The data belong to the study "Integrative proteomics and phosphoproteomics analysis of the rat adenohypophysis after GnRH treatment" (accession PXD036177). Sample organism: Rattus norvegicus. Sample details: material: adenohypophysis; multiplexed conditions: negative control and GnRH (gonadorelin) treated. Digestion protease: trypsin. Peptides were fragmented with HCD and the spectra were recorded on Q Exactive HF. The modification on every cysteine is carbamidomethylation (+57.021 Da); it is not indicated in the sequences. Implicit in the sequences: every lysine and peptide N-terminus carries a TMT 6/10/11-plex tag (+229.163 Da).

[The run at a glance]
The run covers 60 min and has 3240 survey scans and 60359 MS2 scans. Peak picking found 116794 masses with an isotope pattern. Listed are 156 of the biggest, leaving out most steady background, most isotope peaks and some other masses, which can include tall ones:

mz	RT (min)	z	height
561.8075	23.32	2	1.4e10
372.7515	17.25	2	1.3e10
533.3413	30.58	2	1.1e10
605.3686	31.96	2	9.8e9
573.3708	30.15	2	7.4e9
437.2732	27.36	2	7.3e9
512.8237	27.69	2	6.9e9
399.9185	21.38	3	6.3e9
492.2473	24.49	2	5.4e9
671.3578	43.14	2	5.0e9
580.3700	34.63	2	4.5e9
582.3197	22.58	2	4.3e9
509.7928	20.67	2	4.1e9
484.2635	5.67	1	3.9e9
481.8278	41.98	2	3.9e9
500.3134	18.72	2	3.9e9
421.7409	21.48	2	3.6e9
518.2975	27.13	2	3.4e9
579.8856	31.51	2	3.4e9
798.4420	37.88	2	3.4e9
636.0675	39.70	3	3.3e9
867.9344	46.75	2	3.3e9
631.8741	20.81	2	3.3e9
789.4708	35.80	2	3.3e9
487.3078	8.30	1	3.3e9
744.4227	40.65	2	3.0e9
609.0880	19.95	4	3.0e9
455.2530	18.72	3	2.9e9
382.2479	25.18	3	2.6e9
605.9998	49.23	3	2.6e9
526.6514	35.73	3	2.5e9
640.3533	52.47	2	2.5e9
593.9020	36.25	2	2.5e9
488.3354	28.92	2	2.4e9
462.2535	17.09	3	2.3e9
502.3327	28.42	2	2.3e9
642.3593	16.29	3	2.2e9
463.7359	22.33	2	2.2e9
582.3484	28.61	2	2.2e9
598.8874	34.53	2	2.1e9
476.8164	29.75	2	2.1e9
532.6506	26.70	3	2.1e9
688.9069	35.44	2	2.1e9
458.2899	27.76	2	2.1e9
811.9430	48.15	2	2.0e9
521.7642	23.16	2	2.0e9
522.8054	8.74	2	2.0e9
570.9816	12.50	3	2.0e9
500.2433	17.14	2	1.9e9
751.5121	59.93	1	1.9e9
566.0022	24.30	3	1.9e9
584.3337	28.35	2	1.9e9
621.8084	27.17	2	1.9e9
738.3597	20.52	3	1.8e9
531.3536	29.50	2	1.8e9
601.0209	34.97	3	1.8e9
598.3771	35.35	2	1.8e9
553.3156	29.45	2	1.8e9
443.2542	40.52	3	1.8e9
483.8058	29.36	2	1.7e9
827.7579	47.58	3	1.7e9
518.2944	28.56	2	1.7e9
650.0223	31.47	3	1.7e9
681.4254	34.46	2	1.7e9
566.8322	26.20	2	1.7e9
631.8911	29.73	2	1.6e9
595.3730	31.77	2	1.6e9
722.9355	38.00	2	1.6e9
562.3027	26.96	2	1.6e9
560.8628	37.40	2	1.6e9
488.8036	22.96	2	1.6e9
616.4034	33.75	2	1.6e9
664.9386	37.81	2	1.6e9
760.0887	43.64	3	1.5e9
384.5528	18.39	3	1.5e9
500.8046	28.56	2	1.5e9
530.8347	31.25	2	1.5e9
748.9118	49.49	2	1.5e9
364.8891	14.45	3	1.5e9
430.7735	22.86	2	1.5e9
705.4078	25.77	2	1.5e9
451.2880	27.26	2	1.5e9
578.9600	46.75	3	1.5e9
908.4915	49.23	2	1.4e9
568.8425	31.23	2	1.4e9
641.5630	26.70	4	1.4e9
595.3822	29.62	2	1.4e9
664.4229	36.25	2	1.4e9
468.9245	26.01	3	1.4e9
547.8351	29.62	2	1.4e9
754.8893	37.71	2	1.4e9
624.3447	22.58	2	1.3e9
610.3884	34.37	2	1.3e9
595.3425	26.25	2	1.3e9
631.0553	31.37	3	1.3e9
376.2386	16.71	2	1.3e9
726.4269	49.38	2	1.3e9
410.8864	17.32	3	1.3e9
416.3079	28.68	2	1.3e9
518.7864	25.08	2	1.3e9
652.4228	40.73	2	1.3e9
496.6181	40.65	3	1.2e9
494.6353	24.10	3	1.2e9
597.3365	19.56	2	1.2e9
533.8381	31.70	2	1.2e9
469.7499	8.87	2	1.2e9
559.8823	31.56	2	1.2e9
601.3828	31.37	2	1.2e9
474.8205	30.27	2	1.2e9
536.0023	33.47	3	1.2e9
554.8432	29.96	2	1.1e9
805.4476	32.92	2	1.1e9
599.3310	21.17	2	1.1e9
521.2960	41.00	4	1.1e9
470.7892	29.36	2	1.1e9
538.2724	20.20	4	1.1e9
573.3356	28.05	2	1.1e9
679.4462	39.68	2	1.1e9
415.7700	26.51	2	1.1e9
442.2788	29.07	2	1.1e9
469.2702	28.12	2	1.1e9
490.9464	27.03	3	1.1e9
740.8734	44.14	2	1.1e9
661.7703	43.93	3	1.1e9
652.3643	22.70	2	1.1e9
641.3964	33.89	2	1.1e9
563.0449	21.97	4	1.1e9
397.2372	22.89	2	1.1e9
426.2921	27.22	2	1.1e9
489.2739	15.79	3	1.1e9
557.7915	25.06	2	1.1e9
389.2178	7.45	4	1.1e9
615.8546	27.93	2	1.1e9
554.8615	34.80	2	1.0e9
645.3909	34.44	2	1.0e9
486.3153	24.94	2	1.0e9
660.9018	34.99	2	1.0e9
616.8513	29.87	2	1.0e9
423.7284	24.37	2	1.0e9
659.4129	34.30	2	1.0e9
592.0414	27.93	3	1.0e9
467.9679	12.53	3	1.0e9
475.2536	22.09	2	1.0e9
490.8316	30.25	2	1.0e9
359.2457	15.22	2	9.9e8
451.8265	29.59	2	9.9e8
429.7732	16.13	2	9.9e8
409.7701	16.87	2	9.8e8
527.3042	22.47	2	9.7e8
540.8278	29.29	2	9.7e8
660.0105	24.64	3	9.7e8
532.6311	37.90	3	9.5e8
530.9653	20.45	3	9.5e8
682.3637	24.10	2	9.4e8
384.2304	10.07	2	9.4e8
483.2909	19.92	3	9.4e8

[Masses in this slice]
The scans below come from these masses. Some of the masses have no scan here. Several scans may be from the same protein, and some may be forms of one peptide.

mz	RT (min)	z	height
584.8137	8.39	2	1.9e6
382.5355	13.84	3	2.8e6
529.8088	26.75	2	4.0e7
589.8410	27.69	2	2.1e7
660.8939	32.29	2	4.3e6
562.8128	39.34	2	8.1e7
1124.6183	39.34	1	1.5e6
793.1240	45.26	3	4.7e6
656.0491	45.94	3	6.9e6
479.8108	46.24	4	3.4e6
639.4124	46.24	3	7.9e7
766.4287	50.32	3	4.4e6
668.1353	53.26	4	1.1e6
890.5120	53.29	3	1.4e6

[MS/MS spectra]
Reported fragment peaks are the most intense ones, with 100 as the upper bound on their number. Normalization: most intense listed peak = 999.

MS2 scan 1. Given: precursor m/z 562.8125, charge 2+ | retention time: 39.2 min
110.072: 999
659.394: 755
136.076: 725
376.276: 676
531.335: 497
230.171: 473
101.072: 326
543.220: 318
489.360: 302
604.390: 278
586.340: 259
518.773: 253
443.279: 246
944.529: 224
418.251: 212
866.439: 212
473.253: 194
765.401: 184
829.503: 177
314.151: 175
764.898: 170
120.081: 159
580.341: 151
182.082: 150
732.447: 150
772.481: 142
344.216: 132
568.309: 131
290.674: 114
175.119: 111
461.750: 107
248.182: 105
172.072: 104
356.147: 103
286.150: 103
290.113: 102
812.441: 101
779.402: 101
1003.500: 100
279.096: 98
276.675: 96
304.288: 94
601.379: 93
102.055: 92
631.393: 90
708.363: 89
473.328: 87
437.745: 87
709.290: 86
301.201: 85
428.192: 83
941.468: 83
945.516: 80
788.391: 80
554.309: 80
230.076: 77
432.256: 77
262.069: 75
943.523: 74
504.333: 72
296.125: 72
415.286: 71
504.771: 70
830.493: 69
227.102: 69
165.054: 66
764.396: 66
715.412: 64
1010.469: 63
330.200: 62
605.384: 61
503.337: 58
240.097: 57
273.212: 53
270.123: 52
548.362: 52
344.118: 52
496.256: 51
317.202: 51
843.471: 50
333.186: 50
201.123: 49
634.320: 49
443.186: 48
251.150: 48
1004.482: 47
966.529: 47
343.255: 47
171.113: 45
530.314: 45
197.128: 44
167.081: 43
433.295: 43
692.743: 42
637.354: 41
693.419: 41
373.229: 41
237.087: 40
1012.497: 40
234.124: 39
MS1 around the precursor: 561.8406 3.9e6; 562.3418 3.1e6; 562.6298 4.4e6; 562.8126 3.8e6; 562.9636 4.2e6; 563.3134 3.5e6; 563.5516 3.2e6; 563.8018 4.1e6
Ion assignments: 182.082 = y1, 296.125 = y2, 317.202 = b1, 418.251 = b2, 531.335 = b3, 659.394 = b4, 772.481 = b5, 829.503 = b6, 279.096 = y2-17, 503.337 = a3, 101.072 = imm Q, 136.076 = imm Y, 230.171 = whole tag
Best candidate: STIQLGNY
Probability correct: 0.99
Competing matches: none in contention
From: Decorin (Dcn, Q01129)

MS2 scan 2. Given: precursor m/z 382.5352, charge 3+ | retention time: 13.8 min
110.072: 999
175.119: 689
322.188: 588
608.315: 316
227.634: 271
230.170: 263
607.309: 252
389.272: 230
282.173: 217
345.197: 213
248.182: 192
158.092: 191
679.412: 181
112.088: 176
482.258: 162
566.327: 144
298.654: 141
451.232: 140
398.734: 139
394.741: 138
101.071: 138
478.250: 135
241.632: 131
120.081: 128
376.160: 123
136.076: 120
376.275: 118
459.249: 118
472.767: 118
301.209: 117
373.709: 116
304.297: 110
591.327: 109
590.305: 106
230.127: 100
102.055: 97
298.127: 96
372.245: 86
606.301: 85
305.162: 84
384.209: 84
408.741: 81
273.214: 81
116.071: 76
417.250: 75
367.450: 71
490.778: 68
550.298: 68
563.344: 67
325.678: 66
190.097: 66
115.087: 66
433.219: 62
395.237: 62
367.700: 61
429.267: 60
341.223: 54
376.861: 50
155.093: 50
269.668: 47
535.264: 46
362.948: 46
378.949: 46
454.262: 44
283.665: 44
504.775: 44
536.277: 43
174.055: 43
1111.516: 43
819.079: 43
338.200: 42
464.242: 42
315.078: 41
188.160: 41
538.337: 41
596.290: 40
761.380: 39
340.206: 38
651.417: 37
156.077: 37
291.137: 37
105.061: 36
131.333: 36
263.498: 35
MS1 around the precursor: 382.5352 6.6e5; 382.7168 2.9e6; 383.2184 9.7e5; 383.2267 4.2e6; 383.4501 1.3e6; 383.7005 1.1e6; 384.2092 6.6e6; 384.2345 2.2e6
Ion assignments: 175.119 = y1, 322.188 = y2, 451.232 = y3, 550.298 = y4, 345.197 = b1, 482.258 = b2, 241.632 = b2^2, 596.290 = b3, 298.654 = b3^2, 158.092 = y1-17, 305.162 = y2-17, 433.219 = y3-18, 464.242 = b2-18, 454.262 = a2, 376.861 = p-17^3, 102.055 = imm E, 110.072 = imm H, 112.088 = imm R-17, 120.081 = imm F, 230.170 = whole tag
Best candidate: DHNVEFR
Probability correct: 0.99
Competing matches: none in contention
From: Large ribosomal subunit protein uL22m (Mrpl22, P0C2C0)

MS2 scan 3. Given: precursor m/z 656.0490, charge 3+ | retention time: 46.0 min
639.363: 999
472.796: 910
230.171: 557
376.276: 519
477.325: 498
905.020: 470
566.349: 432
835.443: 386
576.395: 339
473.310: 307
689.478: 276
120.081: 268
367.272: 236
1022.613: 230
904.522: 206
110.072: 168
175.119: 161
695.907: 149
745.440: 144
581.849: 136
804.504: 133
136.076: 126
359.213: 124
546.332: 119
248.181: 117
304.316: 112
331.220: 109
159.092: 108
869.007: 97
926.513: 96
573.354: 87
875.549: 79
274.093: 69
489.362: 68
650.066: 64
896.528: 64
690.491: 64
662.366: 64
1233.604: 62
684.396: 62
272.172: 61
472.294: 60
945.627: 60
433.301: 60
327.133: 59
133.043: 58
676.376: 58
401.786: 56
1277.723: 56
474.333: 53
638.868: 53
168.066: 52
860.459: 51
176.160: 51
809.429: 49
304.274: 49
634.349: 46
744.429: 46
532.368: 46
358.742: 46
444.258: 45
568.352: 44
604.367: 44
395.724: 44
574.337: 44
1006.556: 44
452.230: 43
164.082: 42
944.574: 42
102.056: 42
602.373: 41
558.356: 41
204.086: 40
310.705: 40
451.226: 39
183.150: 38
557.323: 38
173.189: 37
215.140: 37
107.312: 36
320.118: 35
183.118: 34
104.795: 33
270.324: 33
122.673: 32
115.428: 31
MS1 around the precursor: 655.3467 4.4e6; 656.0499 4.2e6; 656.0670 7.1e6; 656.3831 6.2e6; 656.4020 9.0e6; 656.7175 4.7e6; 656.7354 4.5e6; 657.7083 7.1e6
Ion assignments: 376.276 = y1, 367.272 = y2^2, 945.627 = y4, 473.310 = y4^2, 566.349 = y5^2, 359.213 = b1, 573.354 = b3, 835.443 = b5, 1233.604 = b8, 745.440 = y8-17^2, 331.220 = a1, 102.056 = imm E, 120.081 = imm F, 159.092 = imm W, 230.171 = whole tag
Best candidate: ETLFDWPDKK
Probability correct: 0.95
Competing matches: none in contention
From: Cysteine dioxygenase type 1 (Cdo1, P21816)
Likely interfering peptide: EKIDFADIVTK (3+), giving 477.325 = y2, 576.395 = y3, 689.478 = y4, 804.504 = y5, 875.549 = y6, 1022.613 = y7, 1277.723 = b7

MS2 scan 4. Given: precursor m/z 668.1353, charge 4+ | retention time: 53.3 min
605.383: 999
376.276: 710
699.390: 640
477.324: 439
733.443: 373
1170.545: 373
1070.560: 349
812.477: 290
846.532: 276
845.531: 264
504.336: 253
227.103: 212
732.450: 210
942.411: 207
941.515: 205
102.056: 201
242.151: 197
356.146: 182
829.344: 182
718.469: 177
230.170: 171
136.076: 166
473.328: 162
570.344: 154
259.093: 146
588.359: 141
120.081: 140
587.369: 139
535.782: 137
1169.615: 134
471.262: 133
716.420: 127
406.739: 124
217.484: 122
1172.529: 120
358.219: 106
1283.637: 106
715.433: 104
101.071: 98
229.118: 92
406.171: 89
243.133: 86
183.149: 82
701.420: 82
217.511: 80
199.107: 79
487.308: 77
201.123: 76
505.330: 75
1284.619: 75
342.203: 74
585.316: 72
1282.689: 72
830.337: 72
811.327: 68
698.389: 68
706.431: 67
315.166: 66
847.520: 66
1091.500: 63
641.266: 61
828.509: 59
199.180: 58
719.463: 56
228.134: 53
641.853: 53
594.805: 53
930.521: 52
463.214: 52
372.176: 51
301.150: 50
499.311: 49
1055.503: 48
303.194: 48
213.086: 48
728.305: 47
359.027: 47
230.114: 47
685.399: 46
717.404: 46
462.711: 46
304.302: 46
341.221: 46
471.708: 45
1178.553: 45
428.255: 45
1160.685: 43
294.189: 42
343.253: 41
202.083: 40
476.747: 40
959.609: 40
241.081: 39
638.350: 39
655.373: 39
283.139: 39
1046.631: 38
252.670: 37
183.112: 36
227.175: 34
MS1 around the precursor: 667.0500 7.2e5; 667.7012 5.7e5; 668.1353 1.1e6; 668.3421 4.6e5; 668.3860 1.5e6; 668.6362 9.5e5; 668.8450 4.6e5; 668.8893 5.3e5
Ion assignments: 376.276 = y1, 504.336 = y2, 252.670 = y2^2, 605.383 = y3, 303.194 = y3^2, 733.443 = y4, 846.532 = y5, 959.609 = y6, 1046.631 = y7, 1160.685 = y8, 499.311 = b3, 570.344 = b4, 699.390 = b5, 812.477 = b6, 941.515 = b7, 1070.560 = b8, 1169.615 = b9, 487.308 = y2-17, 587.369 = y3-18, 588.359 = y3-17, 294.189 = y3-18^2, 715.433 = y4-18, 716.420 = y4-17, 358.219 = y4-18^2, 828.509 = y5-18, 685.399 = y10-18^2, 183.112 = internal SL-18, 199.180 = internal LI-28, 201.123 = internal SL, 202.083 = internal NS, 227.175 = internal LI, 228.134 = internal QV, 229.118 = internal EV, 230.114 = internal QT, 241.081 = internal EE-18, 242.151 = internal LQ, 243.133 = internal EL, 259.093 = internal EE, 283.139 = internal VNS-18, 301.150 = internal VNS, 315.166 = internal NSL, 341.221 = internal VLQ, 342.203 = internal EVL, 372.176 = internal ELE, 101.071 = imm Q, 102.056 = imm E, 230.170 = whole tag
Best candidate: PTAAELEEVLQVNSLIQTQK
Probability correct: 0.99
Competing matches: none in contention
From: Extended synaptotagmin-1 (Esyt1, Q9Z1X1)

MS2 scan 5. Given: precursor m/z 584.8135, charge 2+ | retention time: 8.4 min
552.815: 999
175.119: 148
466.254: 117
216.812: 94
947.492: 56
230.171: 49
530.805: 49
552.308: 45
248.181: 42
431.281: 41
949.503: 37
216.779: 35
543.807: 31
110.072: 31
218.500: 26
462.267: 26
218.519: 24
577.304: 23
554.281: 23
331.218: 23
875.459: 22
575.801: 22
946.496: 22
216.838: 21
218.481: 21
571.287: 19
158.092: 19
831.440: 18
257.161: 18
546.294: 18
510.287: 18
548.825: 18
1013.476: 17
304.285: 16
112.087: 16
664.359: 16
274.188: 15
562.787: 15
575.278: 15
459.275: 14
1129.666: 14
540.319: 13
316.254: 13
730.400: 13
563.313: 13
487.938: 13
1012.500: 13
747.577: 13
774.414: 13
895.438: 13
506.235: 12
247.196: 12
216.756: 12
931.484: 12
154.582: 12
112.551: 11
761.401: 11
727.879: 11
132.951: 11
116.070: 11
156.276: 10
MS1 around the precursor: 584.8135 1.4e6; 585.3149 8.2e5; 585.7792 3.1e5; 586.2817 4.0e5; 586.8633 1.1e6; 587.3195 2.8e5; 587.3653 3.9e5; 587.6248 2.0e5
Ion assignments: 175.119 = y1, 274.188 = y2, 462.267 = y4, 563.313 = y5, 331.218 = b1, 459.275 = b2, 895.438 = b6, 158.092 = y1-17, 257.161 = y2-17, 774.414 = y7-64, 831.440 = b6-64, 431.281 = a2, 552.815 = p-64^2, 112.087 = imm R-17, 230.171 = whole tag
Best candidate: TQM(+15.99)TSTVR
Probability correct: 0.90
Competing matches: none in contention
From: DNA-dependent protein kinase catalytic subunit (Prkdc, D3ZTN0)

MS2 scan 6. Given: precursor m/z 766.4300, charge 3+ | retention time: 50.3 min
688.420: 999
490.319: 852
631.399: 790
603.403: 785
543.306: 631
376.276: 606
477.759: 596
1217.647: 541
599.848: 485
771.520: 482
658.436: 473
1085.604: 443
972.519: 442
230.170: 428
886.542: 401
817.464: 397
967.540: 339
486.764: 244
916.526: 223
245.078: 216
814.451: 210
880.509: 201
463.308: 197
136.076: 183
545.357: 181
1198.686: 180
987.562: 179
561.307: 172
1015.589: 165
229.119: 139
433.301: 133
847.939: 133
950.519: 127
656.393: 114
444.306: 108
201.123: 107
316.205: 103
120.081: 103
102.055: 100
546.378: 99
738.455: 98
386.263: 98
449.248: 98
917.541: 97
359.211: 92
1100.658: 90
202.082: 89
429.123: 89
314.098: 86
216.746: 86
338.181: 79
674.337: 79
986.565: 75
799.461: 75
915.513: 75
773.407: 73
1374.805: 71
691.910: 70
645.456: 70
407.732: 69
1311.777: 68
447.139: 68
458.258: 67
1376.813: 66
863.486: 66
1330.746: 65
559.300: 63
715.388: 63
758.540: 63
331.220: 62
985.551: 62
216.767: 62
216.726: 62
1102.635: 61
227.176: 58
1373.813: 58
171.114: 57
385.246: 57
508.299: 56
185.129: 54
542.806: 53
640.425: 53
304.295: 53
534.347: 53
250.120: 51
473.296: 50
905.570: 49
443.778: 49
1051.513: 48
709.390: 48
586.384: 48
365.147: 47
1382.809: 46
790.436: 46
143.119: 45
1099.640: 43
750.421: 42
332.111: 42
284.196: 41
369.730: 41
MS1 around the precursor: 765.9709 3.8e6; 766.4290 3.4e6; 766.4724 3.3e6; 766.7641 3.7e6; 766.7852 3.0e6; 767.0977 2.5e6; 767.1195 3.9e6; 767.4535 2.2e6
Ion assignments: 376.276 = y1, 490.319 = y2, 603.403 = y3, 880.509 = y5, 967.540 = y6, 331.220 = b1, 444.306 = b2, 545.357 = b3, 658.436 = b4, 771.520 = b5, 886.542 = b6, 1015.589 = b7, 1102.635 = b8, 1217.647 = b9, 1330.746 = b10, 473.296 = y2-17, 586.384 = y3-17, 863.486 = y5-17, 950.519 = y6-17, 640.425 = b4-18, 314.098 = internal DES-18, 332.111 = internal DES, 365.147 = internal SNY, 447.139 = internal DESD, 102.055 = imm E, 136.076 = imm Y, 230.170 = whole tag
Best candidate: TITLLDESDISNYLNK
Probability correct: 0.99
Competing matches: none in contention
From: DNA-dependent protein kinase catalytic subunit (Prkdc, D3ZTN0)
Likely interfering peptide: EWEVLVLGK (2+), giving 433.301 = y2, 546.378 = y3, 674.337 = b3, 773.407 = b4, 985.551 = b6

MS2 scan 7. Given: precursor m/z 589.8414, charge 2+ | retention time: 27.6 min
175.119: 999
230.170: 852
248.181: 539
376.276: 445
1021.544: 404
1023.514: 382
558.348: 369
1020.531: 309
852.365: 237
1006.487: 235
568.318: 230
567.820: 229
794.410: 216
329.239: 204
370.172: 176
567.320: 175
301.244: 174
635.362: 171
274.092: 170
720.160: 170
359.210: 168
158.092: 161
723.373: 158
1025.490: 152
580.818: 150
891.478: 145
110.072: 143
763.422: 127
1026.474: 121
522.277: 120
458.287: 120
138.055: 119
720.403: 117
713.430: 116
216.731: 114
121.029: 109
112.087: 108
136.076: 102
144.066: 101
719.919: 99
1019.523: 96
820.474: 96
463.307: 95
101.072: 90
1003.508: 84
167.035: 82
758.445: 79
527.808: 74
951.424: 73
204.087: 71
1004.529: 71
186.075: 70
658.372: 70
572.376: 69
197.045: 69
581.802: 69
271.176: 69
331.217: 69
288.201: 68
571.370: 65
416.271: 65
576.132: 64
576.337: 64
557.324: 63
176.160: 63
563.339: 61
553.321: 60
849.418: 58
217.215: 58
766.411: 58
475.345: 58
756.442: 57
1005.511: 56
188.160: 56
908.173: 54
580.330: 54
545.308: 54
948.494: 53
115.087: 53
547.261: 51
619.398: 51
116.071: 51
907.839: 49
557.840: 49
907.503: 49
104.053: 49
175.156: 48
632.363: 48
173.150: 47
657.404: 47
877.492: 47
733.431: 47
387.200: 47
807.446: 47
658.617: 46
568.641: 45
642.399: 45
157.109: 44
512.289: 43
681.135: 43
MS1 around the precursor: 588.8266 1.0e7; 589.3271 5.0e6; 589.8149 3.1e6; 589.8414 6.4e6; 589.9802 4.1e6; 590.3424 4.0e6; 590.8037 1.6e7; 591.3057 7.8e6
Ion assignments: 175.119 = y1, 288.201 = y2, 657.404 = y5, 820.474 = y6, 359.210 = b1, 522.277 = b2, 635.362 = b3, 763.422 = b4, 891.478 = b5, 157.109 = y1-18, 158.092 = y1-17, 271.176 = y2-17, 331.217 = a1, 101.072 = imm Q, 112.087 = imm R-17, 136.076 = imm Y, 230.170 = whole tag
Best candidate: EYIQQLR
Probability correct: 0.98
Competing matches: none in contention
From: Large ribosomal subunit protein uL22m (Mrpl22, P0C2C0)

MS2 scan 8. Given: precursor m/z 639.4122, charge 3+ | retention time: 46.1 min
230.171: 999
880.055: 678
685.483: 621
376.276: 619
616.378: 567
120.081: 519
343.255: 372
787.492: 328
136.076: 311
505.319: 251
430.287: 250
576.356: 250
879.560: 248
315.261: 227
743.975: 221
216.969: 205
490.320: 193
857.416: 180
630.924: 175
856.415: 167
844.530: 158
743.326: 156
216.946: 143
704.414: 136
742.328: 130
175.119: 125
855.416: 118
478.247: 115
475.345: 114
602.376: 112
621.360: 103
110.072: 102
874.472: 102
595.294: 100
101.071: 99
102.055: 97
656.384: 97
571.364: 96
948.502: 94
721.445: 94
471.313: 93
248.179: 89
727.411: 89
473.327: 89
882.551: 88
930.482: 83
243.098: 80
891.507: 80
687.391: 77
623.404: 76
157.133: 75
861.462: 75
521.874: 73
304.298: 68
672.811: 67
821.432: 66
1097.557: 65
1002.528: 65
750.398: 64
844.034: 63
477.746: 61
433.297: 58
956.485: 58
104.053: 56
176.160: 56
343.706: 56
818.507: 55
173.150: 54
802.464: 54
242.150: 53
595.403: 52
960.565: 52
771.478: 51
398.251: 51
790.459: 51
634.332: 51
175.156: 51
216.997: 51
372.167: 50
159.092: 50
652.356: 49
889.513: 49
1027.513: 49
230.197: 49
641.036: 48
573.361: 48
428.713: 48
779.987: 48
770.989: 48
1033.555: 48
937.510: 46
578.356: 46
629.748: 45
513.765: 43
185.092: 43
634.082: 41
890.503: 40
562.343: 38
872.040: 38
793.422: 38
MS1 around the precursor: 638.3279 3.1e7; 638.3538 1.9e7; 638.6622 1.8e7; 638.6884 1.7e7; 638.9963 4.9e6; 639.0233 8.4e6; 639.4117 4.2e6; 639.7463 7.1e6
Ion assignments: 376.276 = y1, 475.345 = y2, 685.483 = y4, 521.874 = y5^2, 595.403 = y6^2, 630.924 = y7^2, 743.975 = y9^2, 787.492 = y10^2, 343.255 = b1, 430.287 = b2, 656.384 = b4, 616.378 = b7^2, 721.445 = b9^2, 315.261 = a1, 802.464 = internal PEAFK, 102.055 = imm E, 120.081 = imm F, 230.171 = whole tag
Best candidate: ISPEAFKPLVK
Probability correct: 0.99
Competing matches: none in contention
From: Decorin (Dcn, Q01129)
Likely interfering peptide: YSDM(+15.99)IVAAIQAEK (3+), giving 505.319 = y2, 576.356 = y3, 595.294 = b3, 704.414 = y4, 742.328 = b4, 855.416 = b5

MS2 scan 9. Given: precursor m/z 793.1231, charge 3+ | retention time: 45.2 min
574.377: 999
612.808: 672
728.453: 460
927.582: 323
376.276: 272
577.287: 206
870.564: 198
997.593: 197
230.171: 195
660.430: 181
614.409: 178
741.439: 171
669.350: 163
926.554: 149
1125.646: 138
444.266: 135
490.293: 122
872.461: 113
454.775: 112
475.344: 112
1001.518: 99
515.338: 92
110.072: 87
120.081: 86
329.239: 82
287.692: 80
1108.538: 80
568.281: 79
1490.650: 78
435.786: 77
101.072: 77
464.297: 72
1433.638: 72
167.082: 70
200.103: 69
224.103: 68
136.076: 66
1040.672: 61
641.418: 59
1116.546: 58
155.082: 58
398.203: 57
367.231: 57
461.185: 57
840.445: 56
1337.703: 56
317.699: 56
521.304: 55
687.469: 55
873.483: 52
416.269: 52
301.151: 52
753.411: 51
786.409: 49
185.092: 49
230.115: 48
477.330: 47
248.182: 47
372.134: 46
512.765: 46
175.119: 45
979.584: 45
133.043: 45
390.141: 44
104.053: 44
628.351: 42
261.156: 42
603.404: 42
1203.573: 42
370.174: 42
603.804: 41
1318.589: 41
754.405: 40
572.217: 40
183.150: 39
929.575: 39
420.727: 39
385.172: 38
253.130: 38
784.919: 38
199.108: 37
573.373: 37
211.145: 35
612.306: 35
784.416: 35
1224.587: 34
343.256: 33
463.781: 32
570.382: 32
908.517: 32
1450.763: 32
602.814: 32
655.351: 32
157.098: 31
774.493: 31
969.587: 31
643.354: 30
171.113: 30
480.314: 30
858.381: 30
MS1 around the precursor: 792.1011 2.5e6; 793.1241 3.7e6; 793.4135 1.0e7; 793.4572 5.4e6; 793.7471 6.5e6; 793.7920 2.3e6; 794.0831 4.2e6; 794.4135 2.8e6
Ion assignments: 376.276 = y1, 475.344 = y2, 603.404 = y3, 660.430 = y4, 870.564 = y6, 435.786 = y6^2, 927.582 = y7, 464.297 = y7^2, 1040.672 = y8, 343.256 = b1, 753.411 = b5, 840.445 = b6, 420.727 = b6^2, 512.765 = b8^2, 577.287 = b9^2, 612.808 = b10^2, 1337.703 = b11, 669.350 = b11^2, 1450.763 = b12, 754.405 = b13^2, 568.281 = b9-18^2, 603.804 = b10-18^2, 385.172 = internal PSEA, 101.072 = imm Q, 110.072 = imm H, 230.171 = whole tag
Best candidate: LTHGDSPSEALIGPLGQVK
Probability correct: 0.98
Competing matches: none in contention
From: Extended synaptotagmin-1 (Esyt1, Q9Z1X1)

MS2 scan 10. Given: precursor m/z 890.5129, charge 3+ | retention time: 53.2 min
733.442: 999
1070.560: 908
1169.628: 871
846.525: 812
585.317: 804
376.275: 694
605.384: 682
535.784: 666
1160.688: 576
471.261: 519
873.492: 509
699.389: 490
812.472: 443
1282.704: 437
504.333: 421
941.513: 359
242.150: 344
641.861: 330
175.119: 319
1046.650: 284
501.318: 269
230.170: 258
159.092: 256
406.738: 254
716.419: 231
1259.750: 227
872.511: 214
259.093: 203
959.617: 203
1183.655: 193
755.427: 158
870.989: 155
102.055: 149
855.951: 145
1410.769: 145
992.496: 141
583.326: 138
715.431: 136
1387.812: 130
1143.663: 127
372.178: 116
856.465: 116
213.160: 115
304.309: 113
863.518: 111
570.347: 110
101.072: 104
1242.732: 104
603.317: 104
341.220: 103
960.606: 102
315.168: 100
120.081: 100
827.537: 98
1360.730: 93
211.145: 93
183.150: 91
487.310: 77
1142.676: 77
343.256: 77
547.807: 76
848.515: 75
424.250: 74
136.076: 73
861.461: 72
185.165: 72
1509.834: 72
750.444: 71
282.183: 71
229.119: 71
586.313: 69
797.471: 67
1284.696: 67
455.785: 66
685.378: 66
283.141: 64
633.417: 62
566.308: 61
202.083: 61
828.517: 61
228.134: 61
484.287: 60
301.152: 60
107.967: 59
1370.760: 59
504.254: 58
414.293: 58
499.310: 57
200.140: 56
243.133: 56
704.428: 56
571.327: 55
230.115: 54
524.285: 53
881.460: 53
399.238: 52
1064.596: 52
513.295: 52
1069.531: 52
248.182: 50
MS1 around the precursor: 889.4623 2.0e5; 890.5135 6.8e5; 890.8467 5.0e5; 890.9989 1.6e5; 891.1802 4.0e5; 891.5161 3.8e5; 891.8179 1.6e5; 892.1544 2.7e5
The same neutral mass as scan 4, at another charge and at about the same time. Shared peaks include scan 4's y1, y2, y3, y4, y5, y6, y7 and y8.
Ion assignments: 376.275 = y1, 504.333 = y2, 605.384 = y3, 733.442 = y4, 846.525 = y5, 959.617 = y6, 1046.650 = y7, 1160.688 = y8, 1259.750 = y9, 1387.812 = y10, 499.310 = b3, 570.347 = b4, 699.389 = b5, 812.472 = b6, 941.513 = b7, 1070.560 = b8, 1169.628 = b9, 1282.704 = b10, 1410.769 = b11, 1509.834 = b12, 487.310 = y2-17, 715.431 = y4-18, 716.419 = y4-17, 828.517 = y5-18, 1142.676 = y8-18, 1143.663 = y8-17, 1242.732 = y9-17, 185.165 = internal VL-28, 200.140 = internal QV-28, 202.083 = internal NS, 213.160 = internal VL, 228.134 = internal QV, 229.119 = internal EV, 230.115 = internal QT, 242.150 = internal LQ, 243.133 = internal EL, 259.093 = internal EE, 283.141 = internal VNS-18, 301.152 = internal VNS, 315.168 = internal NSL, 341.220 = internal VLQ, 372.178 = internal ELE, 471.261 = internal IQTQ, 101.072 = imm Q, 102.055 = imm E, 230.170 = whole tag
Best candidate: PTAAELEEVLQVNSLIQTQK
Probability correct: 0.99
Competing matches: none in contention
From: Extended synaptotagmin-1 (Esyt1, Q9Z1X1)

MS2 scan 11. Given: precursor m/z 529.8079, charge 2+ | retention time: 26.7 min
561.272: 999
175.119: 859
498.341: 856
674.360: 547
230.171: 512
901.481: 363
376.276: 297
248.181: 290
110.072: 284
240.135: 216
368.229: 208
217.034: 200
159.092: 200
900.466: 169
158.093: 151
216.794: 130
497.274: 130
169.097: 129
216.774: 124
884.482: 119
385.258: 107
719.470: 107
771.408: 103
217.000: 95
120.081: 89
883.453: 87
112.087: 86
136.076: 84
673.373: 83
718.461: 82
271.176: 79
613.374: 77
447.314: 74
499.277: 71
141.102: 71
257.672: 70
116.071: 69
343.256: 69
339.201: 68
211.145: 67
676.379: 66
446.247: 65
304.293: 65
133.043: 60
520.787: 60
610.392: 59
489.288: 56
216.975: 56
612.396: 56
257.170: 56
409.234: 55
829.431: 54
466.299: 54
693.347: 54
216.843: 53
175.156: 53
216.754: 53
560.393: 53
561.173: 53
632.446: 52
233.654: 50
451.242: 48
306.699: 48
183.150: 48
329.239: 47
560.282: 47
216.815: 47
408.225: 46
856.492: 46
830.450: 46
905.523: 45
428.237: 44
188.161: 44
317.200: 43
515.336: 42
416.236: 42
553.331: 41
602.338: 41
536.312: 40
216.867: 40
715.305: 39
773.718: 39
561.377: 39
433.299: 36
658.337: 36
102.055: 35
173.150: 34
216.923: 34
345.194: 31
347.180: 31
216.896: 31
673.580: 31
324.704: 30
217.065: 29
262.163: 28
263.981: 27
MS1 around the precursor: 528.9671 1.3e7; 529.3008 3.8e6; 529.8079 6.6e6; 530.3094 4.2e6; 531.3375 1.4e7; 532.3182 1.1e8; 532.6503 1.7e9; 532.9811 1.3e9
Ion assignments: 175.119 = y1, 385.258 = y3, 498.341 = y4, 613.374 = y5, 317.200 = b1, 446.247 = b2, 561.272 = b3, 674.360 = b4, 771.408 = b5, 884.482 = b6, 158.093 = y1-17, 271.176 = y2-17, 368.229 = y3-17, 428.237 = b2-18, 102.055 = imm E, 112.087 = imm R-17, 230.171 = whole tag
Best candidate: SEDLPLR
Probability correct: 0.95
Competing matches: none in contention
From: Extended synaptotagmin-1 (Esyt1, Q9Z1X1)

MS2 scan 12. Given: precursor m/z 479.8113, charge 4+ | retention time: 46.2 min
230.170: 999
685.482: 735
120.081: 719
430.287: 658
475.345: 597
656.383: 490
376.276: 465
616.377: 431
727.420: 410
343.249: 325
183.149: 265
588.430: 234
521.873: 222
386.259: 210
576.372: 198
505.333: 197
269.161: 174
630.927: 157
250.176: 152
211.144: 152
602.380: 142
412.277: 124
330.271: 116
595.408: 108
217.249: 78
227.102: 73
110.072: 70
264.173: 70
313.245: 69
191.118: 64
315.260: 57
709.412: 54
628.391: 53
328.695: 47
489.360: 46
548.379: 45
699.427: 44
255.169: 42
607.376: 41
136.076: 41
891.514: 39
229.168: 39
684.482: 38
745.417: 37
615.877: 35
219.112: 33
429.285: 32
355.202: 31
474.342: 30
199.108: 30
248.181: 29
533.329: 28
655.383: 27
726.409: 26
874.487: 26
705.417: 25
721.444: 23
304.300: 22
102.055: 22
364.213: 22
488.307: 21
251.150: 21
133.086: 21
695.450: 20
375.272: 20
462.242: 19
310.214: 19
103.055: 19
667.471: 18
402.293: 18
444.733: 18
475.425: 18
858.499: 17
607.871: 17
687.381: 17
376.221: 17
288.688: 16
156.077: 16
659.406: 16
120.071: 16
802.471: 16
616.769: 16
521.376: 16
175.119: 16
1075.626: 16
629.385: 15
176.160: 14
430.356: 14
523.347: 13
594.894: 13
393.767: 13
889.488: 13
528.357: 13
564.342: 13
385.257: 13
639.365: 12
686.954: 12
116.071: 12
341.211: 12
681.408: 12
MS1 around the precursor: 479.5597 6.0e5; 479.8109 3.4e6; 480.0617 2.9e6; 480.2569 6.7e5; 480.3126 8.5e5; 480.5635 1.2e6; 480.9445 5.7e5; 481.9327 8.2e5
The same neutral mass as scan 8, at another charge and at about the same time. Recurring here: that scan's b7^2, b9^2, y1, y2, y4, y5^2, y6^2 and y7^2.
Ion assignments: 376.276 = y1, 475.345 = y2, 588.430 = y3, 685.482 = y4, 521.873 = y5^2, 595.408 = y6^2, 630.927 = y7^2, 695.450 = y8^2, 430.287 = b2, 656.383 = b4, 727.420 = b5, 874.487 = b6, 616.377 = b7^2, 721.444 = b9^2, 667.471 = y4-18, 412.277 = b2-18, 709.412 = b5-18, 607.376 = b7-18^2, 315.260 = a1, 402.293 = a2, 628.391 = a4, 699.427 = a5, 183.149 = internal PL-28, 191.118 = internal AF-28, 199.108 = internal PE-28, 211.144 = internal PL, 219.112 = internal AF, 227.102 = internal PE, 310.214 = internal PLV, 505.333 = internal FK, 576.372 = internal AFK, 705.417 = internal EAFK, 802.471 = internal PEAFK, 102.055 = imm E, 120.081 = imm F, 230.170 = whole tag
Best candidate: ISPEAFKPLVK
Probability correct: 0.99
Competing matches: none in contention
From: Decorin (Dcn, Q01129)

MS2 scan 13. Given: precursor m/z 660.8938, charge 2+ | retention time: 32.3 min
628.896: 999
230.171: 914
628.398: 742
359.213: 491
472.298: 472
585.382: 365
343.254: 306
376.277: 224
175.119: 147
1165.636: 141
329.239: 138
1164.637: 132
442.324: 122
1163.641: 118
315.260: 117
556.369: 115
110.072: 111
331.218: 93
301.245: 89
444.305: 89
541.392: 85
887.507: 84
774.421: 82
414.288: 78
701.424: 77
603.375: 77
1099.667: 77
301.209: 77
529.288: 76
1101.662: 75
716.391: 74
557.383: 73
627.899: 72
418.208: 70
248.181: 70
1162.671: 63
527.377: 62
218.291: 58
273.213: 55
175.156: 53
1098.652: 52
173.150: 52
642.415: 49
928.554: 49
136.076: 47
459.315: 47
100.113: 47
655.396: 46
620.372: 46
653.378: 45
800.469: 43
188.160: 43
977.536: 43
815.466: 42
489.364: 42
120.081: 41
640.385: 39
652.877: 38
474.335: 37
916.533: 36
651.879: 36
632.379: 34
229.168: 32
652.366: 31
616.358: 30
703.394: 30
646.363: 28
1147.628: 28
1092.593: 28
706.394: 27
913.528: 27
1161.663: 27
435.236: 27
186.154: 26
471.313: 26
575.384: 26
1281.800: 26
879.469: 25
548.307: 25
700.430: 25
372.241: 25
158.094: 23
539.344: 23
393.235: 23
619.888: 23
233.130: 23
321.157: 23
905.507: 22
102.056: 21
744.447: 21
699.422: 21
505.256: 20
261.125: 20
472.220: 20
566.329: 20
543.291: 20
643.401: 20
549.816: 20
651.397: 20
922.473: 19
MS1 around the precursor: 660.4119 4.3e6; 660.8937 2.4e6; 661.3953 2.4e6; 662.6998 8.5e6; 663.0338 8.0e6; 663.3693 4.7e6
Ion assignments: 376.277 = y1, 620.372 = y3, 879.469 = y5, 329.239 = b1, 442.324 = b2, 541.392 = b3, 701.424 = b4, 459.315 = y2-64, 556.369 = y3-64, 815.466 = y5-64, 928.554 = y6-64, 301.245 = a1, 628.896 = p-64^2, 230.171 = whole tag
Best candidate: VLVCPM(+15.99)K
Probability correct: 0.90
Competing matches: none in contention
From: Retinoblastoma-binding protein 5 (Rbbp5, A6IC52)

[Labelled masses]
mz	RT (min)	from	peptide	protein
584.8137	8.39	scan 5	TQM(+15.99)TSTVR	Prkdc
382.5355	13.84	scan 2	DHNVEFR	Mrpl22
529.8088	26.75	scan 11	SEDLPLR	Esyt1
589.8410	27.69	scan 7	EYIQQLR	Mrpl22
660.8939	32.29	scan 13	VLVCPM(+15.99)K	Rbbp5
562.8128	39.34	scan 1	STIQLGNY	Dcn
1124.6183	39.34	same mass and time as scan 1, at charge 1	STIQLGNY	Dcn
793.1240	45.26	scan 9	LTHGDSPSEALIGPLGQVK	Esyt1
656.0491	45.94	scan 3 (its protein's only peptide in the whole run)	ETLFDWPDKK	Cdo1 (rests on one peptide)
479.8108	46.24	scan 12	ISPEAFKPLVK	Dcn
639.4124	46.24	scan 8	ISPEAFKPLVK	Dcn
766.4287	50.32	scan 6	TITLLDESDISNYLNK	Prkdc
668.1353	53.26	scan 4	PTAAELEEVLQVNSLIQTQK	Esyt1
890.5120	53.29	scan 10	PTAAELEEVLQVNSLIQTQK	Esyt1

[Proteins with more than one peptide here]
- Scans 1, 8 and 12: 2 peptides of Decorin (Dcn, Q01129). These scans cover residues 115-125 and 346-353 of its 354 residues.
- Scans 2 and 7: 2 peptides of Large ribosomal subunit protein uL22m (Mrpl22, P0C2C0). These scans cover residues 125-131 and 192-198 of its 206 residues.
- Scans 4, 9, 10 and 11: 3 peptides of Extended synaptotagmin-1 (Esyt1, Q9Z1X1). These scans cover residues 761-780, 796-802 and 942-960 of its 1088 residues.
- Scans 5 and 6: 2 peptides of DNA-dependent protein kinase catalytic subunit (Prkdc, D3ZTN0). These scans cover residues 206-213 and 3301-3316 of its 4126 residues.